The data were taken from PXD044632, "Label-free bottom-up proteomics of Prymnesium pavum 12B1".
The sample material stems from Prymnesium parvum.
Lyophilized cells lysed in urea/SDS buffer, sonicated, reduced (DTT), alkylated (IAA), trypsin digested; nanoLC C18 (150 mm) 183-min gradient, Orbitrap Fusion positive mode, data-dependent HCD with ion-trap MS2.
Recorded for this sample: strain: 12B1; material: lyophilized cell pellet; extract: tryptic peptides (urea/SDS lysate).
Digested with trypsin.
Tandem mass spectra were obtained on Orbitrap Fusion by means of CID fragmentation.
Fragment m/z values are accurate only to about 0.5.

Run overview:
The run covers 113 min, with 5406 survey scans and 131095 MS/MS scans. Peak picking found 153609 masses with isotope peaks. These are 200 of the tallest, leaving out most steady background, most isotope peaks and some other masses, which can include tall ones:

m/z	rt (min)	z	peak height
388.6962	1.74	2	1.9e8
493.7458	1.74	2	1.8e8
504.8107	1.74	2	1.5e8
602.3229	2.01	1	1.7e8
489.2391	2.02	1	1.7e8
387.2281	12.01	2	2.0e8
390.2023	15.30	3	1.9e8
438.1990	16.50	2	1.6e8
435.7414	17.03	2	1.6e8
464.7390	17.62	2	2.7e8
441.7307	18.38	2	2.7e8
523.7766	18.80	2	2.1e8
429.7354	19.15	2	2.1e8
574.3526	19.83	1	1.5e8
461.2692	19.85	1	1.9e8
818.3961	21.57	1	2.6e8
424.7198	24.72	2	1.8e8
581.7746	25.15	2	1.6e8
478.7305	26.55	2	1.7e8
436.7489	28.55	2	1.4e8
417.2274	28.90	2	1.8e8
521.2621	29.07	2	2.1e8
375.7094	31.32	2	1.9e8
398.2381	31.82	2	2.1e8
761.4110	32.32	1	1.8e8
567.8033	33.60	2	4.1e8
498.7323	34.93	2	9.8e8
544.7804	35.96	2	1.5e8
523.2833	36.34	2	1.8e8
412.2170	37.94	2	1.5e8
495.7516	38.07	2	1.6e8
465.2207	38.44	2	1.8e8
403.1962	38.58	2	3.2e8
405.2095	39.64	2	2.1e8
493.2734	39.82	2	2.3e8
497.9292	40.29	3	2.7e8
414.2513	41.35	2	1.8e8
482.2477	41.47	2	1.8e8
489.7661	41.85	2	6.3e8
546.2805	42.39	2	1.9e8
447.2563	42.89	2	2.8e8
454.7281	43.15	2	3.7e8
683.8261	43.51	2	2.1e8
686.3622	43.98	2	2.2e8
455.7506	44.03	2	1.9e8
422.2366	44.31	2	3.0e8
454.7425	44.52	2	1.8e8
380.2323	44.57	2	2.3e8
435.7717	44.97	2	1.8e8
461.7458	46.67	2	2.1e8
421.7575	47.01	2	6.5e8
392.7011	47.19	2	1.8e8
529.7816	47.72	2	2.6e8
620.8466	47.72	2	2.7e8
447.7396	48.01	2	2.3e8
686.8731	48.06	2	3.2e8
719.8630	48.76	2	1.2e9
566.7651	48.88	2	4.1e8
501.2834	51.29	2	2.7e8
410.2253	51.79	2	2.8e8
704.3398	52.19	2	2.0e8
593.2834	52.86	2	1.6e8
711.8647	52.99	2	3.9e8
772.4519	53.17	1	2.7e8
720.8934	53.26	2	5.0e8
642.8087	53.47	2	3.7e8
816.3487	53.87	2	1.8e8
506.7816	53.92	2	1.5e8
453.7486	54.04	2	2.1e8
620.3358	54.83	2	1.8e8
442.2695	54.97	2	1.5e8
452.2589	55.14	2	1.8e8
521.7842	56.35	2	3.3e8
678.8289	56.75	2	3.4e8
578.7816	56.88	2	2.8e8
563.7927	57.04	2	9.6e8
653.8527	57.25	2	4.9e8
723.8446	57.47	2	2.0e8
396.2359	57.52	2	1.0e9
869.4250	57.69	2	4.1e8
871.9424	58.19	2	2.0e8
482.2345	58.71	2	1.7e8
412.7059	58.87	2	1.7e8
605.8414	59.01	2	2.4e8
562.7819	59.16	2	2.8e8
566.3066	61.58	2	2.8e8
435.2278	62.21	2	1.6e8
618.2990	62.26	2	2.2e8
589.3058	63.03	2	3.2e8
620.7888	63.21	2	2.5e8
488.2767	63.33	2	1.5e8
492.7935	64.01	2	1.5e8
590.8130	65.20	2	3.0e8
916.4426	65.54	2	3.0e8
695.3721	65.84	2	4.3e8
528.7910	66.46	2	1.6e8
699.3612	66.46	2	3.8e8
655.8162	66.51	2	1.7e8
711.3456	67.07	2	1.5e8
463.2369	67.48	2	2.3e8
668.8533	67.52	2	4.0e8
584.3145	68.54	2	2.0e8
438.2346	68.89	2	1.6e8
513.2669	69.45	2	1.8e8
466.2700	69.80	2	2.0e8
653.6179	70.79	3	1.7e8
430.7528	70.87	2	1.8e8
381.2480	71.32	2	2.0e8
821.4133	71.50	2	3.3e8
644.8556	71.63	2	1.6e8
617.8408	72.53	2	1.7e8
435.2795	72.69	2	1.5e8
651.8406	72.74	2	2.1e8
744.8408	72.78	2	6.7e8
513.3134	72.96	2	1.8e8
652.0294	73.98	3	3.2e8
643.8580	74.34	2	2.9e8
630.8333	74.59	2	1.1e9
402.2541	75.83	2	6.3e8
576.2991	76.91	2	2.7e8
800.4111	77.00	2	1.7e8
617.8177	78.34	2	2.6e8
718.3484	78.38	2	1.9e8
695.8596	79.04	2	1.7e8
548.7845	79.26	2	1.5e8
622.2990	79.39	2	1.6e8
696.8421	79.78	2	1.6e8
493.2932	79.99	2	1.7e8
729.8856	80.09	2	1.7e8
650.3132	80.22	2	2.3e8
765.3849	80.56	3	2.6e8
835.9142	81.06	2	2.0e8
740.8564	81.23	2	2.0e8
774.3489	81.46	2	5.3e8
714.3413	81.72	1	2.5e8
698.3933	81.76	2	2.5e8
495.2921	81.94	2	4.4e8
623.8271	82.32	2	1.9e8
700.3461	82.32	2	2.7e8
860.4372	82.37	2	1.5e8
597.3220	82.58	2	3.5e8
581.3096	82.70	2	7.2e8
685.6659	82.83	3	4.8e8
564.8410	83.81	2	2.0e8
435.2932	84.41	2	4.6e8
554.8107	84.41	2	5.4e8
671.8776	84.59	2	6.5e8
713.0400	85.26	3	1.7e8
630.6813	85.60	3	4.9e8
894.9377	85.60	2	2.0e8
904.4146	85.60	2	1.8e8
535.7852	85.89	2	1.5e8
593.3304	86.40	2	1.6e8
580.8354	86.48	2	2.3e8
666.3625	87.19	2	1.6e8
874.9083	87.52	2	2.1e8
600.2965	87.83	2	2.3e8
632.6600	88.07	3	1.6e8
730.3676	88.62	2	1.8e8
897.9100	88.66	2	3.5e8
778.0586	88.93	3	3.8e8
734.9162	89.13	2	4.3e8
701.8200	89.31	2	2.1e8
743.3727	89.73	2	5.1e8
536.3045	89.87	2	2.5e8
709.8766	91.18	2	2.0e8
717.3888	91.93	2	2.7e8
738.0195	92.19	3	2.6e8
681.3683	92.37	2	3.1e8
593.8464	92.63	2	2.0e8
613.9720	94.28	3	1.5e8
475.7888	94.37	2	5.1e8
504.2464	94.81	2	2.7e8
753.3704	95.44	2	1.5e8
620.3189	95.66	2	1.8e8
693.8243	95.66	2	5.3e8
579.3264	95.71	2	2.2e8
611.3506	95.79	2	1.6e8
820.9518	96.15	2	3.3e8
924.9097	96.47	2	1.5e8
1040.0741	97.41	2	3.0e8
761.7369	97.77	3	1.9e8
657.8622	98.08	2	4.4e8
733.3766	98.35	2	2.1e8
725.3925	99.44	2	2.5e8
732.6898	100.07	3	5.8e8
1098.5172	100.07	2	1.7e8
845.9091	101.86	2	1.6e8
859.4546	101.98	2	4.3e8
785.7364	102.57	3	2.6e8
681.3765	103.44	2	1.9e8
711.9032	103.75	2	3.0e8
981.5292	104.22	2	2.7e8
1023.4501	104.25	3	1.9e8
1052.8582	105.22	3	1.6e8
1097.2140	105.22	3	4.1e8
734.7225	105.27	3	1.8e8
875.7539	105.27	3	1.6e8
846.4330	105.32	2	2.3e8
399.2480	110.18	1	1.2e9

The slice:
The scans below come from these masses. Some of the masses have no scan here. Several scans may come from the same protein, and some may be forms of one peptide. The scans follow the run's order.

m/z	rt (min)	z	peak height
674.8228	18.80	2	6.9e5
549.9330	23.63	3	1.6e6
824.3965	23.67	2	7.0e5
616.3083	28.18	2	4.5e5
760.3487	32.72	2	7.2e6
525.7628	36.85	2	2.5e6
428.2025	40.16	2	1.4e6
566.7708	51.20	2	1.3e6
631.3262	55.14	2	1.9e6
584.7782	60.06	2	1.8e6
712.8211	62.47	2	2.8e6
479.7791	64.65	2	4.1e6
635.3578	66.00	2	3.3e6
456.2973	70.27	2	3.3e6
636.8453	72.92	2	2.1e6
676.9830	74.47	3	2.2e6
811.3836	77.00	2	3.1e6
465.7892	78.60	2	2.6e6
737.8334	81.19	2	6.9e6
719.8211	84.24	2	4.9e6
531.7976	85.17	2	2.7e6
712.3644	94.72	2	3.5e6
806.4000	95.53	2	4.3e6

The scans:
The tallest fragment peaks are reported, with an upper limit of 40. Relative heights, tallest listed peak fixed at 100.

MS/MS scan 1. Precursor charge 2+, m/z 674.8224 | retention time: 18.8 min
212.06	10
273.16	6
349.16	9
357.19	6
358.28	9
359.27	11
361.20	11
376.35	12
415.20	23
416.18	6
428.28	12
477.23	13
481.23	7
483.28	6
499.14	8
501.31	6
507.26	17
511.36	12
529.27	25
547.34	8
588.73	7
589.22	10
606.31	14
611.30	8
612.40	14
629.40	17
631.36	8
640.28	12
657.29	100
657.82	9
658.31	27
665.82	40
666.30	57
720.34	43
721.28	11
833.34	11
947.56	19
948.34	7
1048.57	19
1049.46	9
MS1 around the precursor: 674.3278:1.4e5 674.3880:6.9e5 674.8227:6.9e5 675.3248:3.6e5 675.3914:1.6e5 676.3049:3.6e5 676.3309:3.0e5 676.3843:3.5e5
Assignment: ATGATNLNEQSSR [99%]
Fragment matches:
212.06,b3-H2O
273.16,a4
349.16,y3
477.23,y4
499.14,b6-NH3
588.73,y11++
606.31,y5
611.30,b7-H2O
612.40,b7-NH3
629.40,b7
666.30,p-H2O++
720.34,y6
721.28,y6 isotope
833.34,y7
947.56,y8
1048.57,y9
1049.46,y9 isotope

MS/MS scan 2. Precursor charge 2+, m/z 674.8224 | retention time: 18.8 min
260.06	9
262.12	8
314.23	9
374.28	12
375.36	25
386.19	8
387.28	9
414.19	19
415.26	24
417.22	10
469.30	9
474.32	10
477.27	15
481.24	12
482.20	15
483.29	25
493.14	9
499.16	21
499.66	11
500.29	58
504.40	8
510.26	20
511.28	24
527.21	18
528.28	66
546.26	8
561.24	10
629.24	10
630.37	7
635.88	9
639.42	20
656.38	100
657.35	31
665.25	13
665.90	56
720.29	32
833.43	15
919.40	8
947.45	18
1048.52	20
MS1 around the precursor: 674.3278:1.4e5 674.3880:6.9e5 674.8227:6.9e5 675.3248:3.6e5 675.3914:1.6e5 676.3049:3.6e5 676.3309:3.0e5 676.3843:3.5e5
Same precursor as scan 1 and at about the same time. Shared peaks include scan 1's b7, y4, y6, y7, y8 and y9.
Assignment: ATGATNLNEQSSR [99%]
Fragment matches:
262.12,y2
374.28,a5
417.22,y7++
474.32,y8++
477.27,y4
499.16,b6-NH3
629.24,b7
639.42,y12++
665.90,p-H2O++
720.29,y6
833.43,y7
947.45,y8
1048.52,y9

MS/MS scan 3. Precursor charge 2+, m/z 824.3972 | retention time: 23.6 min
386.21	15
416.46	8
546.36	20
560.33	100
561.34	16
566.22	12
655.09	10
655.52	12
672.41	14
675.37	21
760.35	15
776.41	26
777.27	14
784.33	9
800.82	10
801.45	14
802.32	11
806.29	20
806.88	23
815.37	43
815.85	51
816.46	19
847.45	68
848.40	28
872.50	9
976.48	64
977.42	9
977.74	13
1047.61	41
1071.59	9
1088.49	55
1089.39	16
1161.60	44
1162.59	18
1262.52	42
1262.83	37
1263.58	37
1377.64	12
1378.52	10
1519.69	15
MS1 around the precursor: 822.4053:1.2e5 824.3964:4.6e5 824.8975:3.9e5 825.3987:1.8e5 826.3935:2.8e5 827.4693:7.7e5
Assignment: KAADTNAEATDGSAGLR [99%]
Fragment matches:
386.21,b4
416.46,y4
560.33,y6
561.34,y6 isotope
672.41,b7
675.37,y7
760.35,y16++
776.41,y8
777.27,y8 isotope
784.33,b8-NH3
801.45,b8
815.85,p-H2O++
847.45,y9
848.40,y9 isotope
872.50,b9
976.48,y10
977.42,y10 isotope
1047.61,y11
1088.49,b11
1089.39,b11 isotope
1161.60,y12
1162.59,y12 isotope
1262.52,y13
1377.64,y14
1378.52,y14 isotope
1519.69,y16

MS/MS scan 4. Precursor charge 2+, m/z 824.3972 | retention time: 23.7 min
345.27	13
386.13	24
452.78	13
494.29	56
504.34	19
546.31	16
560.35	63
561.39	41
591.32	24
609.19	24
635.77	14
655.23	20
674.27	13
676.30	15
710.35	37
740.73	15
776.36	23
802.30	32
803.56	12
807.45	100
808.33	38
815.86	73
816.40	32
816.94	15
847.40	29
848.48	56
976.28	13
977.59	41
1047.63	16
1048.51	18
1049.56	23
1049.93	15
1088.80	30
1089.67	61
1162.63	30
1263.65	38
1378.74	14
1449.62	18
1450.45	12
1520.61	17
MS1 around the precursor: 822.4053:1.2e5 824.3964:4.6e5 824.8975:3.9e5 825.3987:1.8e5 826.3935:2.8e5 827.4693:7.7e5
Same precursor as scan 3 and at about the same time. Shared peaks include that scan's b4, y6, y8, y9, y10 and y11.
Assignment: KAADTNAEATDGSAGLR [90%]
Fragment matches:
345.27,y3
386.13,b4
560.35,y6
655.23,b7-NH3
776.36,y8
815.86,p-H2O++
847.40,y9
976.28,y10
1047.63,y11

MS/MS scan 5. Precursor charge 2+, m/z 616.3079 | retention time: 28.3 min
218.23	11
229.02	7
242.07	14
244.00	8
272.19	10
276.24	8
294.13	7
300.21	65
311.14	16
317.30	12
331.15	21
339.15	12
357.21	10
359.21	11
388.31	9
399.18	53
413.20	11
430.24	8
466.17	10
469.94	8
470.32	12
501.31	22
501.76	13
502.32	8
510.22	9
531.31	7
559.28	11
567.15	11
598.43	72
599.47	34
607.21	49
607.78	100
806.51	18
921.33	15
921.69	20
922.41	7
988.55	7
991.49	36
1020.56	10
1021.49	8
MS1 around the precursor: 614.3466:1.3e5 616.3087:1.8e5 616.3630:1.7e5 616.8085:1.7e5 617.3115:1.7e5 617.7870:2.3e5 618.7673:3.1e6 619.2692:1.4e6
Assignment: NPVDSSTTVSPK [99%]
Fragment matches:
244.00,y2
294.13,b3-NH3
311.14,b3
331.15,y3
413.20,y4-NH3
430.24,y4
531.31,y5
559.28,y11++
607.78,p-H2O++
806.51,y8
921.69,y9
988.55,b10
1020.56,y10

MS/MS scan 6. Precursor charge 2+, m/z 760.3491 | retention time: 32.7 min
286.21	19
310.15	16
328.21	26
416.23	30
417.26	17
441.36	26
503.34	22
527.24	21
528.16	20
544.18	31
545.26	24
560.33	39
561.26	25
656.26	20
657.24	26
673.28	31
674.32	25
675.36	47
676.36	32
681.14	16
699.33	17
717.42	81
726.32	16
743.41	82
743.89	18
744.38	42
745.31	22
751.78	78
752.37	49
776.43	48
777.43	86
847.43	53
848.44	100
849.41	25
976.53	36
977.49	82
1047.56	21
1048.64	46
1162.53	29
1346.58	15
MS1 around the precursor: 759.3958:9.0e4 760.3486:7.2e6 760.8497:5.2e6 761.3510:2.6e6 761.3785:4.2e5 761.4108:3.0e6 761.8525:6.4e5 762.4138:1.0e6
Relative to scan 3, this peptide measures about 128.10 Da lighter. Recurring here: scan 3's y4, y6, y7, y8, y9, y10 and y11. Moved by the same mass: scan 3's b7 to 544.18 (b6 here), b8 to 673.28 (b7 here).
Assignment: AADTNAEATDGSAGLR [99%]
Fragment matches:
328.21,y3-NH3
416.23,y4
503.34,y5
527.24,b6-NH3
544.18,b6
560.33,y6
656.26,b7-NH3
673.28,b7
675.36,y7
726.32,b8-H2O
751.78,p-H2O++
776.43,y8
847.43,y9
976.53,y10
1047.56,y11

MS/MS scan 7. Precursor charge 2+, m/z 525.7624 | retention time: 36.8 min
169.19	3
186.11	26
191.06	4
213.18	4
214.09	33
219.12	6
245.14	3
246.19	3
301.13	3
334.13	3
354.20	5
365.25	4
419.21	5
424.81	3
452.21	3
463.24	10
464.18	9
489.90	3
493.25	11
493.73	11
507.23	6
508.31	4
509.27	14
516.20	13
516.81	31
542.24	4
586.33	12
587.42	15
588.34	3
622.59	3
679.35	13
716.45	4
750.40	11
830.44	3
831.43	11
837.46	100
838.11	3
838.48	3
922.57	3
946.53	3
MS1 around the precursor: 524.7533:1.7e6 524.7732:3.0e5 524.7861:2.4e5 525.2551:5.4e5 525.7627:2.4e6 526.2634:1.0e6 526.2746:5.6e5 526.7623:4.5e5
Assignment: NVSAGLGSSMK [99%]
Fragment matches:
186.11,a2
214.09,b2
301.13,b3
354.20,b4-H2O
365.25,y3
419.21,y9++
452.21,y4
509.27,y5
516.81,p-H2O++
542.24,b6
679.35,y7
750.40,y8
837.46,y9

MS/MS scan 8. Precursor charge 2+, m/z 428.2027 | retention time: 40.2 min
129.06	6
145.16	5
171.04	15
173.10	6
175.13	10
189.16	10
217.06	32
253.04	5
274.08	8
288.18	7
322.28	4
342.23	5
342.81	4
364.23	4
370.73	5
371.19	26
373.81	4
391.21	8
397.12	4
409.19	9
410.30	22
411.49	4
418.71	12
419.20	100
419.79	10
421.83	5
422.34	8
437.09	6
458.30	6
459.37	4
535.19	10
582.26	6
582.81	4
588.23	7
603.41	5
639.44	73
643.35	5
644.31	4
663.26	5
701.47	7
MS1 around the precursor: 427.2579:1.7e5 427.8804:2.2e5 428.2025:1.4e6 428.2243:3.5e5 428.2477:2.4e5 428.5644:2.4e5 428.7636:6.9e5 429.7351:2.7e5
Assignment: TDGYMIR [99%]
Fragment matches:
175.13,y1
189.16,a2
217.06,b2
274.08,b3
288.18,y2
409.19,a4
437.09,b4
582.26,y4
639.44,y5
663.26,b6-H2O

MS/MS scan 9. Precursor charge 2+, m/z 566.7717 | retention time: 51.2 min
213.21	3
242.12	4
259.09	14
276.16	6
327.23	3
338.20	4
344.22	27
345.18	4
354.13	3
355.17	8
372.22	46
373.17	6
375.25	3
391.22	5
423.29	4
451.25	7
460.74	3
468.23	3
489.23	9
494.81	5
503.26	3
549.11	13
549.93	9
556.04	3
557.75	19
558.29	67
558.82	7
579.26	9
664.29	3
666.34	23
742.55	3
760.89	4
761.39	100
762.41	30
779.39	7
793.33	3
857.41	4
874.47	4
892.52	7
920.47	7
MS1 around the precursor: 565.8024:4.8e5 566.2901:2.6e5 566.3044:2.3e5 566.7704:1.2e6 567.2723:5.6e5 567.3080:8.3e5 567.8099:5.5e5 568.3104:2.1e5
Assignment: GSNLPC(cam)IDTR [99%]
Fragment matches:
242.12,b3-NH3
259.09,b3
276.16,y2
344.22,a4
354.13,b4-H2O
355.17,b4-NH3
372.22,b4
391.22,y3
451.25,b5-H2O
494.81,y8++
557.75,p-H2O++
664.29,y5
761.39,y6
762.41,y6 isotope
874.47,y7

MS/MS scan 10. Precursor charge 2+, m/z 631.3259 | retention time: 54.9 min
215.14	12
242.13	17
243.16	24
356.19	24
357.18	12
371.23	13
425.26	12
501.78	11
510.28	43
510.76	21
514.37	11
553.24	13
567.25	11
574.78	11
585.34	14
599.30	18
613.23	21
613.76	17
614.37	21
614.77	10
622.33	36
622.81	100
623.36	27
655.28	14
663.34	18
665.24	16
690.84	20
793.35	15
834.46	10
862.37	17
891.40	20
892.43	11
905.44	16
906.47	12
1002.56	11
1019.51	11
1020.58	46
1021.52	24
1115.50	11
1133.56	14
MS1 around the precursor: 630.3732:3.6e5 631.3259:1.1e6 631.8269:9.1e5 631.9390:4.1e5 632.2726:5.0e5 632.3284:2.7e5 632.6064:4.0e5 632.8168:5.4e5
Assignment: IQEGPQALYSR [99%]
Fragment matches:
242.13,b2
371.23,b3
425.26,y3
510.76,y9++
574.78,y10++
622.33,p-H2O++
834.46,y7
891.40,y8
892.43,y8 isotope
1002.56,y9-H2O
1020.58,y9
1021.52,y9 isotope

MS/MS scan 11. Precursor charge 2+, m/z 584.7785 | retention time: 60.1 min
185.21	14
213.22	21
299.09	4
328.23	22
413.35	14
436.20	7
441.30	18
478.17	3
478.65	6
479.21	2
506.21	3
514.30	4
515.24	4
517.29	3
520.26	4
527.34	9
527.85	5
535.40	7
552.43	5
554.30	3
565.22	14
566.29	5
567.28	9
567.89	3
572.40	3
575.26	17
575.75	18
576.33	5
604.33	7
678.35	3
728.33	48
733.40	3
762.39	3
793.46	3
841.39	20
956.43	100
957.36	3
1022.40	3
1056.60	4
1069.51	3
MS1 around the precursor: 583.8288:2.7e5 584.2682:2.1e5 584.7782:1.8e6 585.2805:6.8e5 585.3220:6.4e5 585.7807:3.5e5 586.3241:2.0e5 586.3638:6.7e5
Assignment: VLDIYEC(cam)EK [99%]
Fragment matches:
185.21,a2
213.22,b2
328.23,b3
413.35,a4
436.20,y3
441.30,b4
478.65,y7++
535.40,y8++
565.22,y4
566.29,y4 isotope
575.75,p-H2O++
604.33,b5
728.33,y5
733.40,b6
841.39,y6
956.43,y7
957.36,y7 isotope
1022.40,b8
1069.51,y8

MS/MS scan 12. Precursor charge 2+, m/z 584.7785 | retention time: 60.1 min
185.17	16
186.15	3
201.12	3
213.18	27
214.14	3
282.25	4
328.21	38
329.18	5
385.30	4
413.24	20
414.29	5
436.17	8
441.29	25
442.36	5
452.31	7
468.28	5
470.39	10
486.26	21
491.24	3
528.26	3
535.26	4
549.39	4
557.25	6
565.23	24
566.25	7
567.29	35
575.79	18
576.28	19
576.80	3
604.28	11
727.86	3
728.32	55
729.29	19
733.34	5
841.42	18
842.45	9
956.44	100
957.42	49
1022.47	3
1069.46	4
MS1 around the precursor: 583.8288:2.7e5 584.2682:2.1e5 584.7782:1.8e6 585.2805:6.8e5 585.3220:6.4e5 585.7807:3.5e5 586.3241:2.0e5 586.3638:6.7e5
The same precursor as scan 11 and at about the same time. The peaks in common include that scan's b8, y3, y4, y5, y6, y7, y8 and y8++.
Assignment: VLDIYEC(cam)EK [99%]
Fragment matches:
185.17,a2
213.18,b2
328.21,b3
436.17,y3
441.29,b4
442.36,b4 isotope
535.26,y8++
565.23,y4
566.25,y4 isotope
575.79,p-H2O++
604.28,b5
728.32,y5
729.29,y5 isotope
733.34,b6
841.42,y6
842.45,y6 isotope
956.44,y7
957.42,y7 isotope
1022.47,b8
1069.46,y8

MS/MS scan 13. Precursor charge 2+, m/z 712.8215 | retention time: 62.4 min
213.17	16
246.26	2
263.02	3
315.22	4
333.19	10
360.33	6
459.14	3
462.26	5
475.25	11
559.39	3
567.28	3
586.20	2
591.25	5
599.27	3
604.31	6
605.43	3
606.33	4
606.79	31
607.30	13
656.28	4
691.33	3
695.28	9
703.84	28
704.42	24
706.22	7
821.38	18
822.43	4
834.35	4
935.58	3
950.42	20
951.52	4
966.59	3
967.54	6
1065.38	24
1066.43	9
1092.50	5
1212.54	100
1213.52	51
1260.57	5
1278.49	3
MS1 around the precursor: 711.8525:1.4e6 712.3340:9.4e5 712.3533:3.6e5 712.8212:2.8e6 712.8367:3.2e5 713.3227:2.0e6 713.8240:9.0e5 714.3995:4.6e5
Assignment: IVFDEDDEESVK [99%]
Fragment matches:
213.17,b2
246.26,y2
315.22,y3-H2O
333.19,y3
360.33,b3
462.26,y4
475.25,b4
586.20,b5-H2O
591.25,y5
604.31,b5
605.43,b5 isotope
606.79,y10++
656.28,y11++
691.33,a6
703.84,p-H2O++
706.22,y6
821.38,y7
822.43,y7 isotope
834.35,b7
950.42,y8
951.52,y8 isotope
1065.38,y9
1066.43,y9 isotope
1092.50,b9
1212.54,y10
1213.52,y10 isotope
1260.57,b11-H2O
1278.49,b11

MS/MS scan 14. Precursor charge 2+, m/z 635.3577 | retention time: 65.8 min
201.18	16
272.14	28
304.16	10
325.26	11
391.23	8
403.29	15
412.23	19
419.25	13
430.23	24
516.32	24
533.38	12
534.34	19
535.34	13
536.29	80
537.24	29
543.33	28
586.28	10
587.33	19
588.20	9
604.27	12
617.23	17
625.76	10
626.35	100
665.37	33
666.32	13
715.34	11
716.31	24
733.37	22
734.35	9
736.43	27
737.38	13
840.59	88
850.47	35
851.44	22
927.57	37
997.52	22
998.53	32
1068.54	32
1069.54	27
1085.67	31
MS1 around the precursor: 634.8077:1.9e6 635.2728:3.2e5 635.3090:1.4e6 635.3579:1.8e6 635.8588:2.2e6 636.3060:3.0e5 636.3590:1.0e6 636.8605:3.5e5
Assignment: ALSASPQVLVER [99%]
Fragment matches:
272.14,b3
304.16,y2
325.26,b4-H2O
403.29,y3
412.23,b5-H2O
430.23,b5
516.32,y4
534.34,y10-H2O++
543.33,y10++
626.35,p-H2O++
736.43,b8-H2O
840.59,y7
850.47,b9-NH3
851.44,b9-NH3 isotope
927.57,y8
998.53,y9
1068.54,y10-NH3
1069.54,y10-NH3 isotope
1085.67,y10

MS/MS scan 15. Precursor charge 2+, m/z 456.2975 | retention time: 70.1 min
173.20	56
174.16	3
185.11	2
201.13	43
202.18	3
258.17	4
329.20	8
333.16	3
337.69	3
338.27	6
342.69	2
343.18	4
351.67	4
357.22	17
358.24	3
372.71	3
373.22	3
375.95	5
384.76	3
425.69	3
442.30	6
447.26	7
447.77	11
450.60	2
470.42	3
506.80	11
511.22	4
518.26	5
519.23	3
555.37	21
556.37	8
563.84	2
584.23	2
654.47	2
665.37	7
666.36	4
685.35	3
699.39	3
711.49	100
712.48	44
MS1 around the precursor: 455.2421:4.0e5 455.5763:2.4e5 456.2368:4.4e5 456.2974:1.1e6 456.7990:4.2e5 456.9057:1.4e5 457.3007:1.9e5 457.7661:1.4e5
Assignment: SIGVLPVVK [99%]
Fragment matches:
173.20,a2
201.13,b2
258.17,b3
329.20,a4
357.22,b4
358.24,b4 isotope
470.42,b5
555.37,y5
556.37,y5 isotope
654.47,y6
711.49,y7
712.48,y7 isotope

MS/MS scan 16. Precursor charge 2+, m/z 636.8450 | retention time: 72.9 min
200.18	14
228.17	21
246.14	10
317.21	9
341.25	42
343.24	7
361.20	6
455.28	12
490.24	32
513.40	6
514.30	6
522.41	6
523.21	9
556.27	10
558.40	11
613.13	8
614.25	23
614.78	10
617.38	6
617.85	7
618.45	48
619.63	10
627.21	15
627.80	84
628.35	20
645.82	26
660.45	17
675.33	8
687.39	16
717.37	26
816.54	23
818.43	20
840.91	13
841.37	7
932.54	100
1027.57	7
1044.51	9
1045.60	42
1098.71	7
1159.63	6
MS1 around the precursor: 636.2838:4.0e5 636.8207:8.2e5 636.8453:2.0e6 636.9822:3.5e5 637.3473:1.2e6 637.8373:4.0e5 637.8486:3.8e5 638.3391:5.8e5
Assignment: NLINTGGLESVR [99%]
Fragment matches:
200.18,a2
228.17,b2
341.25,b3
343.24,y3-H2O
361.20,y3
455.28,b4
490.24,y4
514.30,y10-H2O++
523.21,y10++
556.27,b5
627.80,p-H2O++
660.45,y6
717.37,y7
818.43,y8
932.54,y9
1027.57,y10-H2O
1045.60,y10
1098.71,b11

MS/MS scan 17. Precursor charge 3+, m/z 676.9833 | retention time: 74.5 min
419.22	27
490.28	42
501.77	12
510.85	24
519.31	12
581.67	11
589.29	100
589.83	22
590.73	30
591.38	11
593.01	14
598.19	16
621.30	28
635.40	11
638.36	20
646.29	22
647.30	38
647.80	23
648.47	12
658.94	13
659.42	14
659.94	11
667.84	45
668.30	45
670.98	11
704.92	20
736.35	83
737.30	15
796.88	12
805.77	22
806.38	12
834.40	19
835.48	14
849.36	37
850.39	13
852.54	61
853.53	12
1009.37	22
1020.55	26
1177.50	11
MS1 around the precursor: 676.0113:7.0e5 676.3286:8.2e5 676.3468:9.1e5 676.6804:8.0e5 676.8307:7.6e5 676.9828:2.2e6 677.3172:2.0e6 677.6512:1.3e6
Assignment: SGVHVLGTTPAC(cam)IDMAEDR [90%]
Fragment matches:
419.22,y3
490.28,y4
501.77,b11-H2O++
510.85,b11++
589.29,y10++
590.73,b12++
621.30,y5
638.36,b13-H2O++
647.30,b13++
670.98,p-H2O+++
704.92,b14++
736.35,y6
737.30,y6 isotope
796.88,b16-H2O++
805.77,b16++
849.36,y7
850.39,y7 isotope
852.54,b9
853.53,b9 isotope
1009.37,y8
1020.55,b11
1177.50,y10

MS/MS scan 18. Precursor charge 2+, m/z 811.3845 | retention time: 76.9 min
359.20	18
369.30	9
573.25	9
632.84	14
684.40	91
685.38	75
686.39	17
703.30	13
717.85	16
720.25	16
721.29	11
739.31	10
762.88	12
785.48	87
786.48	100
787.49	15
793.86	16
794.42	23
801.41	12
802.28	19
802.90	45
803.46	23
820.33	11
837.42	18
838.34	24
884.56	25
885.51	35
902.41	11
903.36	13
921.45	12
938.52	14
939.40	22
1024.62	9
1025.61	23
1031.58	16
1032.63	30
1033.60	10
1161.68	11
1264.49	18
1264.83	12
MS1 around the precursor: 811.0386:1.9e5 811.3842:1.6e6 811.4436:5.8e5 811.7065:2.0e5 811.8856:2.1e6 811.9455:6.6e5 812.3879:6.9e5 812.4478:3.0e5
Assignment: STTGDEFVTPLDSPR [90%]
Fragment matches:
359.20,y3
573.25,b6-H2O
684.40,y6
720.25,b7-H2O
785.48,y7
802.28,p-H2O++
837.42,b8
884.56,y8
938.52,b9
1031.58,y9

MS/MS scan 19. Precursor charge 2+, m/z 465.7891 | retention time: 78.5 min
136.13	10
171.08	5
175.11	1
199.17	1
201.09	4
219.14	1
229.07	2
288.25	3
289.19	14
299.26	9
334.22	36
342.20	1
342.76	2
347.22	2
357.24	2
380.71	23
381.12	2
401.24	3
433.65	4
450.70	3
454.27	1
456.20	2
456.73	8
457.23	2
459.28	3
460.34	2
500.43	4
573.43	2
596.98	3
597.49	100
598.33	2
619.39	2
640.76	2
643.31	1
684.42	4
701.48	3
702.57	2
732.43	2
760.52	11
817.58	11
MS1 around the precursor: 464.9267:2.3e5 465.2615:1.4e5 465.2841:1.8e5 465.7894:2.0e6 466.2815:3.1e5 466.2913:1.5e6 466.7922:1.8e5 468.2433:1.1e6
Assignment: IGYPVILR [99%]
Fragment matches:
136.13,immonium Y
171.08,b2
175.11,y1
288.25,y2
299.26,y5++
334.22,b3
380.71,y6++
401.24,y3
456.73,p-H2O++
500.43,y4
597.49,y5
598.33,y5 isotope
760.52,y6
817.58,y7

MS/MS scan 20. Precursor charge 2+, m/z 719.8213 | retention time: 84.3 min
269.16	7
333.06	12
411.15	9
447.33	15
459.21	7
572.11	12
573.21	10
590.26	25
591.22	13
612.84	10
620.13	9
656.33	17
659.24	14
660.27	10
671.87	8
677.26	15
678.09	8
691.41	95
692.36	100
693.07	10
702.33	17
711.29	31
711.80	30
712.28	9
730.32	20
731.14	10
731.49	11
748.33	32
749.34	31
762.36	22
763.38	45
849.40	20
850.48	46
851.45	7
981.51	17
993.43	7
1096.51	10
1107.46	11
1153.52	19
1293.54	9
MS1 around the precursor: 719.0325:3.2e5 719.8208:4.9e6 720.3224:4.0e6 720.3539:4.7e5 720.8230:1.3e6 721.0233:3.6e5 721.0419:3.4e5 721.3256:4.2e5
Assignment: GASAGDMSAPFNWK [90%]
Fragment matches:
269.16,b4-H2O
333.06,y2
447.33,y3
459.21,b6
590.26,b7
591.22,b7 isotope
659.24,b8-H2O
677.26,b8
678.09,b8 isotope
691.41,y5
711.29,p-H2O++
711.80,p-NH3++
730.32,b9-H2O
731.14,b9-H2O isotope
748.33,b9
762.36,y6
849.40,y7
1293.54,y12-NH3

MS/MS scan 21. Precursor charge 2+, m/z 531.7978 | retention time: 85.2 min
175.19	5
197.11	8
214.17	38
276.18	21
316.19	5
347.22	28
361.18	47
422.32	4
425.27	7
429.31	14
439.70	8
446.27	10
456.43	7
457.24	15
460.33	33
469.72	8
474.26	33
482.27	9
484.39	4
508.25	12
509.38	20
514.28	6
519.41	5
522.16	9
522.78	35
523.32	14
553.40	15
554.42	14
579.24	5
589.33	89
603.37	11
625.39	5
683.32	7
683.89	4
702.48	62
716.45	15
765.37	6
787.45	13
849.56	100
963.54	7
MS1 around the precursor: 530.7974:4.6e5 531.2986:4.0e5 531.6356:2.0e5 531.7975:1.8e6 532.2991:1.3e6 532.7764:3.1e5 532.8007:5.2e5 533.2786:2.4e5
Assignment: VNFIEIATR [99%]
Fragment matches:
175.19,y1
197.11,b2-NH3
214.17,b2
276.18,y2
347.22,y3
361.18,b3
425.27,y7++
446.27,a4
456.43,b4-H2O
457.24,b4-NH3
460.33,y4
474.26,b4
482.27,y8++
522.78,p-H2O++
589.33,y5
603.37,b5
702.48,y6
716.45,b6
787.45,b7
849.56,y7
963.54,y8

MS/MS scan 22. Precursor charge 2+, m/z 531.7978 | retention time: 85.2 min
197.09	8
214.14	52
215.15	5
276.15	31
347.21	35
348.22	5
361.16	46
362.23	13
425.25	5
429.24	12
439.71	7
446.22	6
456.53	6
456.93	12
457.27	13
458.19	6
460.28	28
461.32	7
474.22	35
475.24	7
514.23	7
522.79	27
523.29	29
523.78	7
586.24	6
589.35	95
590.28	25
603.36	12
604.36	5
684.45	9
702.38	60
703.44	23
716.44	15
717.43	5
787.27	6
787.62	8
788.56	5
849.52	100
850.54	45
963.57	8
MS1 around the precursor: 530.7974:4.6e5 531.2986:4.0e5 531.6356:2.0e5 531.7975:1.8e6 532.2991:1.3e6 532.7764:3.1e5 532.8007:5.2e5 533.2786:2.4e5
The same precursor as scan 21 and at about the same time. Recurring here: that scan's y2, y3, y4, y5, y6, y7, y7++ and y8.
Assignment: VNFIEIATR [99%]
Fragment matches:
197.09,b2-NH3
214.14,b2
276.15,y2
347.21,y3
361.16,b3
362.23,b3 isotope
425.25,y7++
446.22,a4
457.27,b4-NH3
460.28,y4
461.32,y4 isotope
474.22,b4
475.24,b4 isotope
522.79,p-H2O++
586.24,b5-NH3
589.35,y5
590.28,y5 isotope
603.36,b5
604.36,b5 isotope
684.45,y6-H2O
702.38,y6
703.44,y6 isotope
716.44,b6
717.43,b6 isotope
787.62,b7
788.56,b7 isotope
849.52,y7
850.54,y7 isotope
963.57,y8

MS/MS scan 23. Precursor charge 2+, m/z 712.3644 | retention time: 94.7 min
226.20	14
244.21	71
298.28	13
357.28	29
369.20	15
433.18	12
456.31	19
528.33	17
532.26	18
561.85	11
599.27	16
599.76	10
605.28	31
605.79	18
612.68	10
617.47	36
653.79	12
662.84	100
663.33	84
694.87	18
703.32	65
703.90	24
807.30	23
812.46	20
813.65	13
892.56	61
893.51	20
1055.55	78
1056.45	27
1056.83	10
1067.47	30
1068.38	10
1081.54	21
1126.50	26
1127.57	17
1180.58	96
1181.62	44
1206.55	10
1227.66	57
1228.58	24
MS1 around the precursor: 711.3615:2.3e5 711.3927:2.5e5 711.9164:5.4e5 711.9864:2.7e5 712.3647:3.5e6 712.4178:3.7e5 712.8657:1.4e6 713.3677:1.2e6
Assignment: VPTAYC(cam)DFLLPK [99%]
Fragment matches:
226.20,y2-H2O
244.21,y2
298.28,b3
357.28,y3
369.20,b4
528.33,y8++
532.26,b5
605.28,y10-H2O++
617.47,y5
662.84,y11++
703.32,p-H2O++
807.30,b7
892.56,y7
893.51,y7 isotope
1055.55,y8
1056.45,y8 isotope
1067.47,b9
1068.38,b9 isotope
1126.50,y9
1127.57,y9 isotope
1180.58,b10
1181.62,b10 isotope
1227.66,y10
1228.58,y10 isotope

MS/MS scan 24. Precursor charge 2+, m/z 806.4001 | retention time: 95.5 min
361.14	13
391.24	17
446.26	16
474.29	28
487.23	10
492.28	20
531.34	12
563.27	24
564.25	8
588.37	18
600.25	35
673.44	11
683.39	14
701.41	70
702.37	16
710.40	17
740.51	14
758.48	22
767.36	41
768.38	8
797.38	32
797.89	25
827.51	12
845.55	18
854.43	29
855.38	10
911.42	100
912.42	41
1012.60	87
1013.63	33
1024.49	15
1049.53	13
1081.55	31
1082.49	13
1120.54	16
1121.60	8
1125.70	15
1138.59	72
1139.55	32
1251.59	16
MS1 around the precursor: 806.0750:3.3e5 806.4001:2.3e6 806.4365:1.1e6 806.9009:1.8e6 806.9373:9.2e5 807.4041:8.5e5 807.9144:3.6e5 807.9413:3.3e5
Assignment: AAFALGGLGSGFATDEK [99%]
Fragment matches:
361.14,b4
391.24,y3
446.26,a5
474.29,b5
492.28,y4
531.34,b6
563.27,y5
564.25,y5 isotope
588.37,b7
673.44,a8
683.39,b8-H2O
701.41,b8
702.37,b8 isotope
710.40,y6
740.51,b9-H2O
758.48,b9
767.36,y7
768.38,y7 isotope
797.38,p-H2O++
827.51,b10-H2O
845.55,b10
854.43,y8
855.38,y8 isotope
911.42,y9
912.42,y9 isotope
1024.49,y10
1049.53,b12
1081.55,y11
1082.49,y11 isotope
1120.54,b13 or y12-H2O
1138.59,y12
1139.55,y12 isotope
1251.59,y13

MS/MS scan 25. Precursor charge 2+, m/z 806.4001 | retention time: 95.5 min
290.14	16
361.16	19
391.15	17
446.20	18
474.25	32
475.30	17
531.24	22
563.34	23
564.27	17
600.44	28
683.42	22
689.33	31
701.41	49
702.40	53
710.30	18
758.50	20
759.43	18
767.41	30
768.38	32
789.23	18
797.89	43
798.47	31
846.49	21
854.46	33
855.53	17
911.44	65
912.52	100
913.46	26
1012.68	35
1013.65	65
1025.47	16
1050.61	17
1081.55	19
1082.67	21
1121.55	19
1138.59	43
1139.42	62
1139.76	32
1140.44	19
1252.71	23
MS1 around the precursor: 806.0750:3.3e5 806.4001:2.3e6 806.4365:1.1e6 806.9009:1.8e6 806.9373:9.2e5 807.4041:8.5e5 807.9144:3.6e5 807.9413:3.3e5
The same precursor as scan 24 and at about the same time. Shared peaks include scan 24's y3, y5, y6, y7, y8, y9, y11 and y12.
Assignment: AAFALGGLGSGFATDEK [99%]
Fragment matches:
290.14,b3
361.16,b4
391.15,y3
474.25,b5
531.24,b6
563.34,y5
683.42,b8-H2O
701.41,b8
710.30,y6
758.50,b9
767.41,y7
854.46,y8
855.53,y8 isotope
911.44,y9
1081.55,y11
1121.55,y12-NH3
1138.59,y12

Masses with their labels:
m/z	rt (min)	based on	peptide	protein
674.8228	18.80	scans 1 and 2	ATGATNLNEQSSR	Kinesin motor domain-containing protein (A0AB34IDY2)
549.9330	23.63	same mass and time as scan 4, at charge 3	KAADTNAEATDGSAGLR	Chlorophyll synthase (A0AB34JWY6)
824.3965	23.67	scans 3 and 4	KAADTNAEATDGSAGLR	Chlorophyll synthase (A0AB34JWY6)
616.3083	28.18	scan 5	NPVDSSTTVSPK	Carbamoyl-phosphate synthase (glutamine-hydrolyzing) (A0AB34JXG6)
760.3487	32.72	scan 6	AADTNAEATDGSAGLR	Chlorophyll synthase (A0AB34JWY6)
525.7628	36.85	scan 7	NVSAGLGSSMK	Carbamoyl-phosphate synthase (glutamine-hydrolyzing) (A0AB34JXG6)
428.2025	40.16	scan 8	TDGYMIR	Carbamoyl-phosphate synthase (glutamine-hydrolyzing) (A0AB34JXG6)
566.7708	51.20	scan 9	GSNLPC(cam)IDTR	Carbamoyl-phosphate synthase (glutamine-hydrolyzing) (A0AB34JXG6)
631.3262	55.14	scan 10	IQEGPQALYSR	Methyltransferase domain-containing protein (A0AB34JX05)
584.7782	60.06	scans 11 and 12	VLDIYEC(cam)EK	Carbamoyl-phosphate synthase (glutamine-hydrolyzing) (A0AB34JXG6)
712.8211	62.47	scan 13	IVFDEDDEESVK	Carbamoyl-phosphate synthase (glutamine-hydrolyzing) (A0AB34JXG6)
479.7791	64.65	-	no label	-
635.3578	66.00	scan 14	ALSASPQVLVER	Carbamoyl-phosphate synthase (glutamine-hydrolyzing) (A0AB34JXG6)
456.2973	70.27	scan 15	SIGVLPVVK	Carbamoyl-phosphate synthase (glutamine-hydrolyzing) (A0AB34JXG6)
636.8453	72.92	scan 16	NLINTGGLESVR	Methyltransferase domain-containing protein (A0AB34JX05)
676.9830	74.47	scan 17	SGVHVLGTTPAC(cam)IDMAEDR	Carbamoyl-phosphate synthase (glutamine-hydrolyzing) (A0AB34JXG6)
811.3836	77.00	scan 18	STTGDEFVTPLDSPR	Carbamoyl-phosphate synthase (glutamine-hydrolyzing) (A0AB34JXG6)
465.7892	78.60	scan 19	IGYPVILR	Carbamoyl-phosphate synthase (glutamine-hydrolyzing) (A0AB34JXG6)
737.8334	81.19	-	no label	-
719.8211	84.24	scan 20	GASAGDMSAPFNWK	Chlorophyll synthase (A0AB34JWY6)
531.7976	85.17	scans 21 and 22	VNFIEIATR	Carbamoyl-phosphate synthase (glutamine-hydrolyzing) (A0AB34JXG6)
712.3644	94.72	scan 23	VPTAYC(cam)DFLLPK	Methyltransferase domain-containing protein (A0AB34JX05)
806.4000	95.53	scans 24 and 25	AAFALGGLGSGFATDEK	Carbamoyl-phosphate synthase (glutamine-hydrolyzing) (A0AB34JXG6)

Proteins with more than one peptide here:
- Scans 3, 4, 6 and 20: 3 peptides of Chlorophyll synthase (AB1Y20_020379, A0AB34JWY6). These scans cover residues 48-64 and 71-84 of its 392 residues.
- Scans 5, 7, 8, 9, 11, 12, 13, 14, 15, 17, 18, 19, 21, 22, 24 and 25: 13 peptides of Carbamoyl-phosphate synthase (glutamine-hydrolyzing) (AB1Y20_015083, A0AB34JXG6). These scans cover residues 6-17, 63-77, 214-225, 358-367, 613-637, 646-657, 816-826, 967-975, 1083-1091, 1114-1132, 1316-1324 and 1484-1490 of its 1531 residues.
- Scans 10, 16 and 23: 3 peptides of Methyltransferase domain-containing protein (AB1Y20_020333, A0AB34JX05). These scans cover residues 77-88, 195-206 and 251-261 of its 270 residues.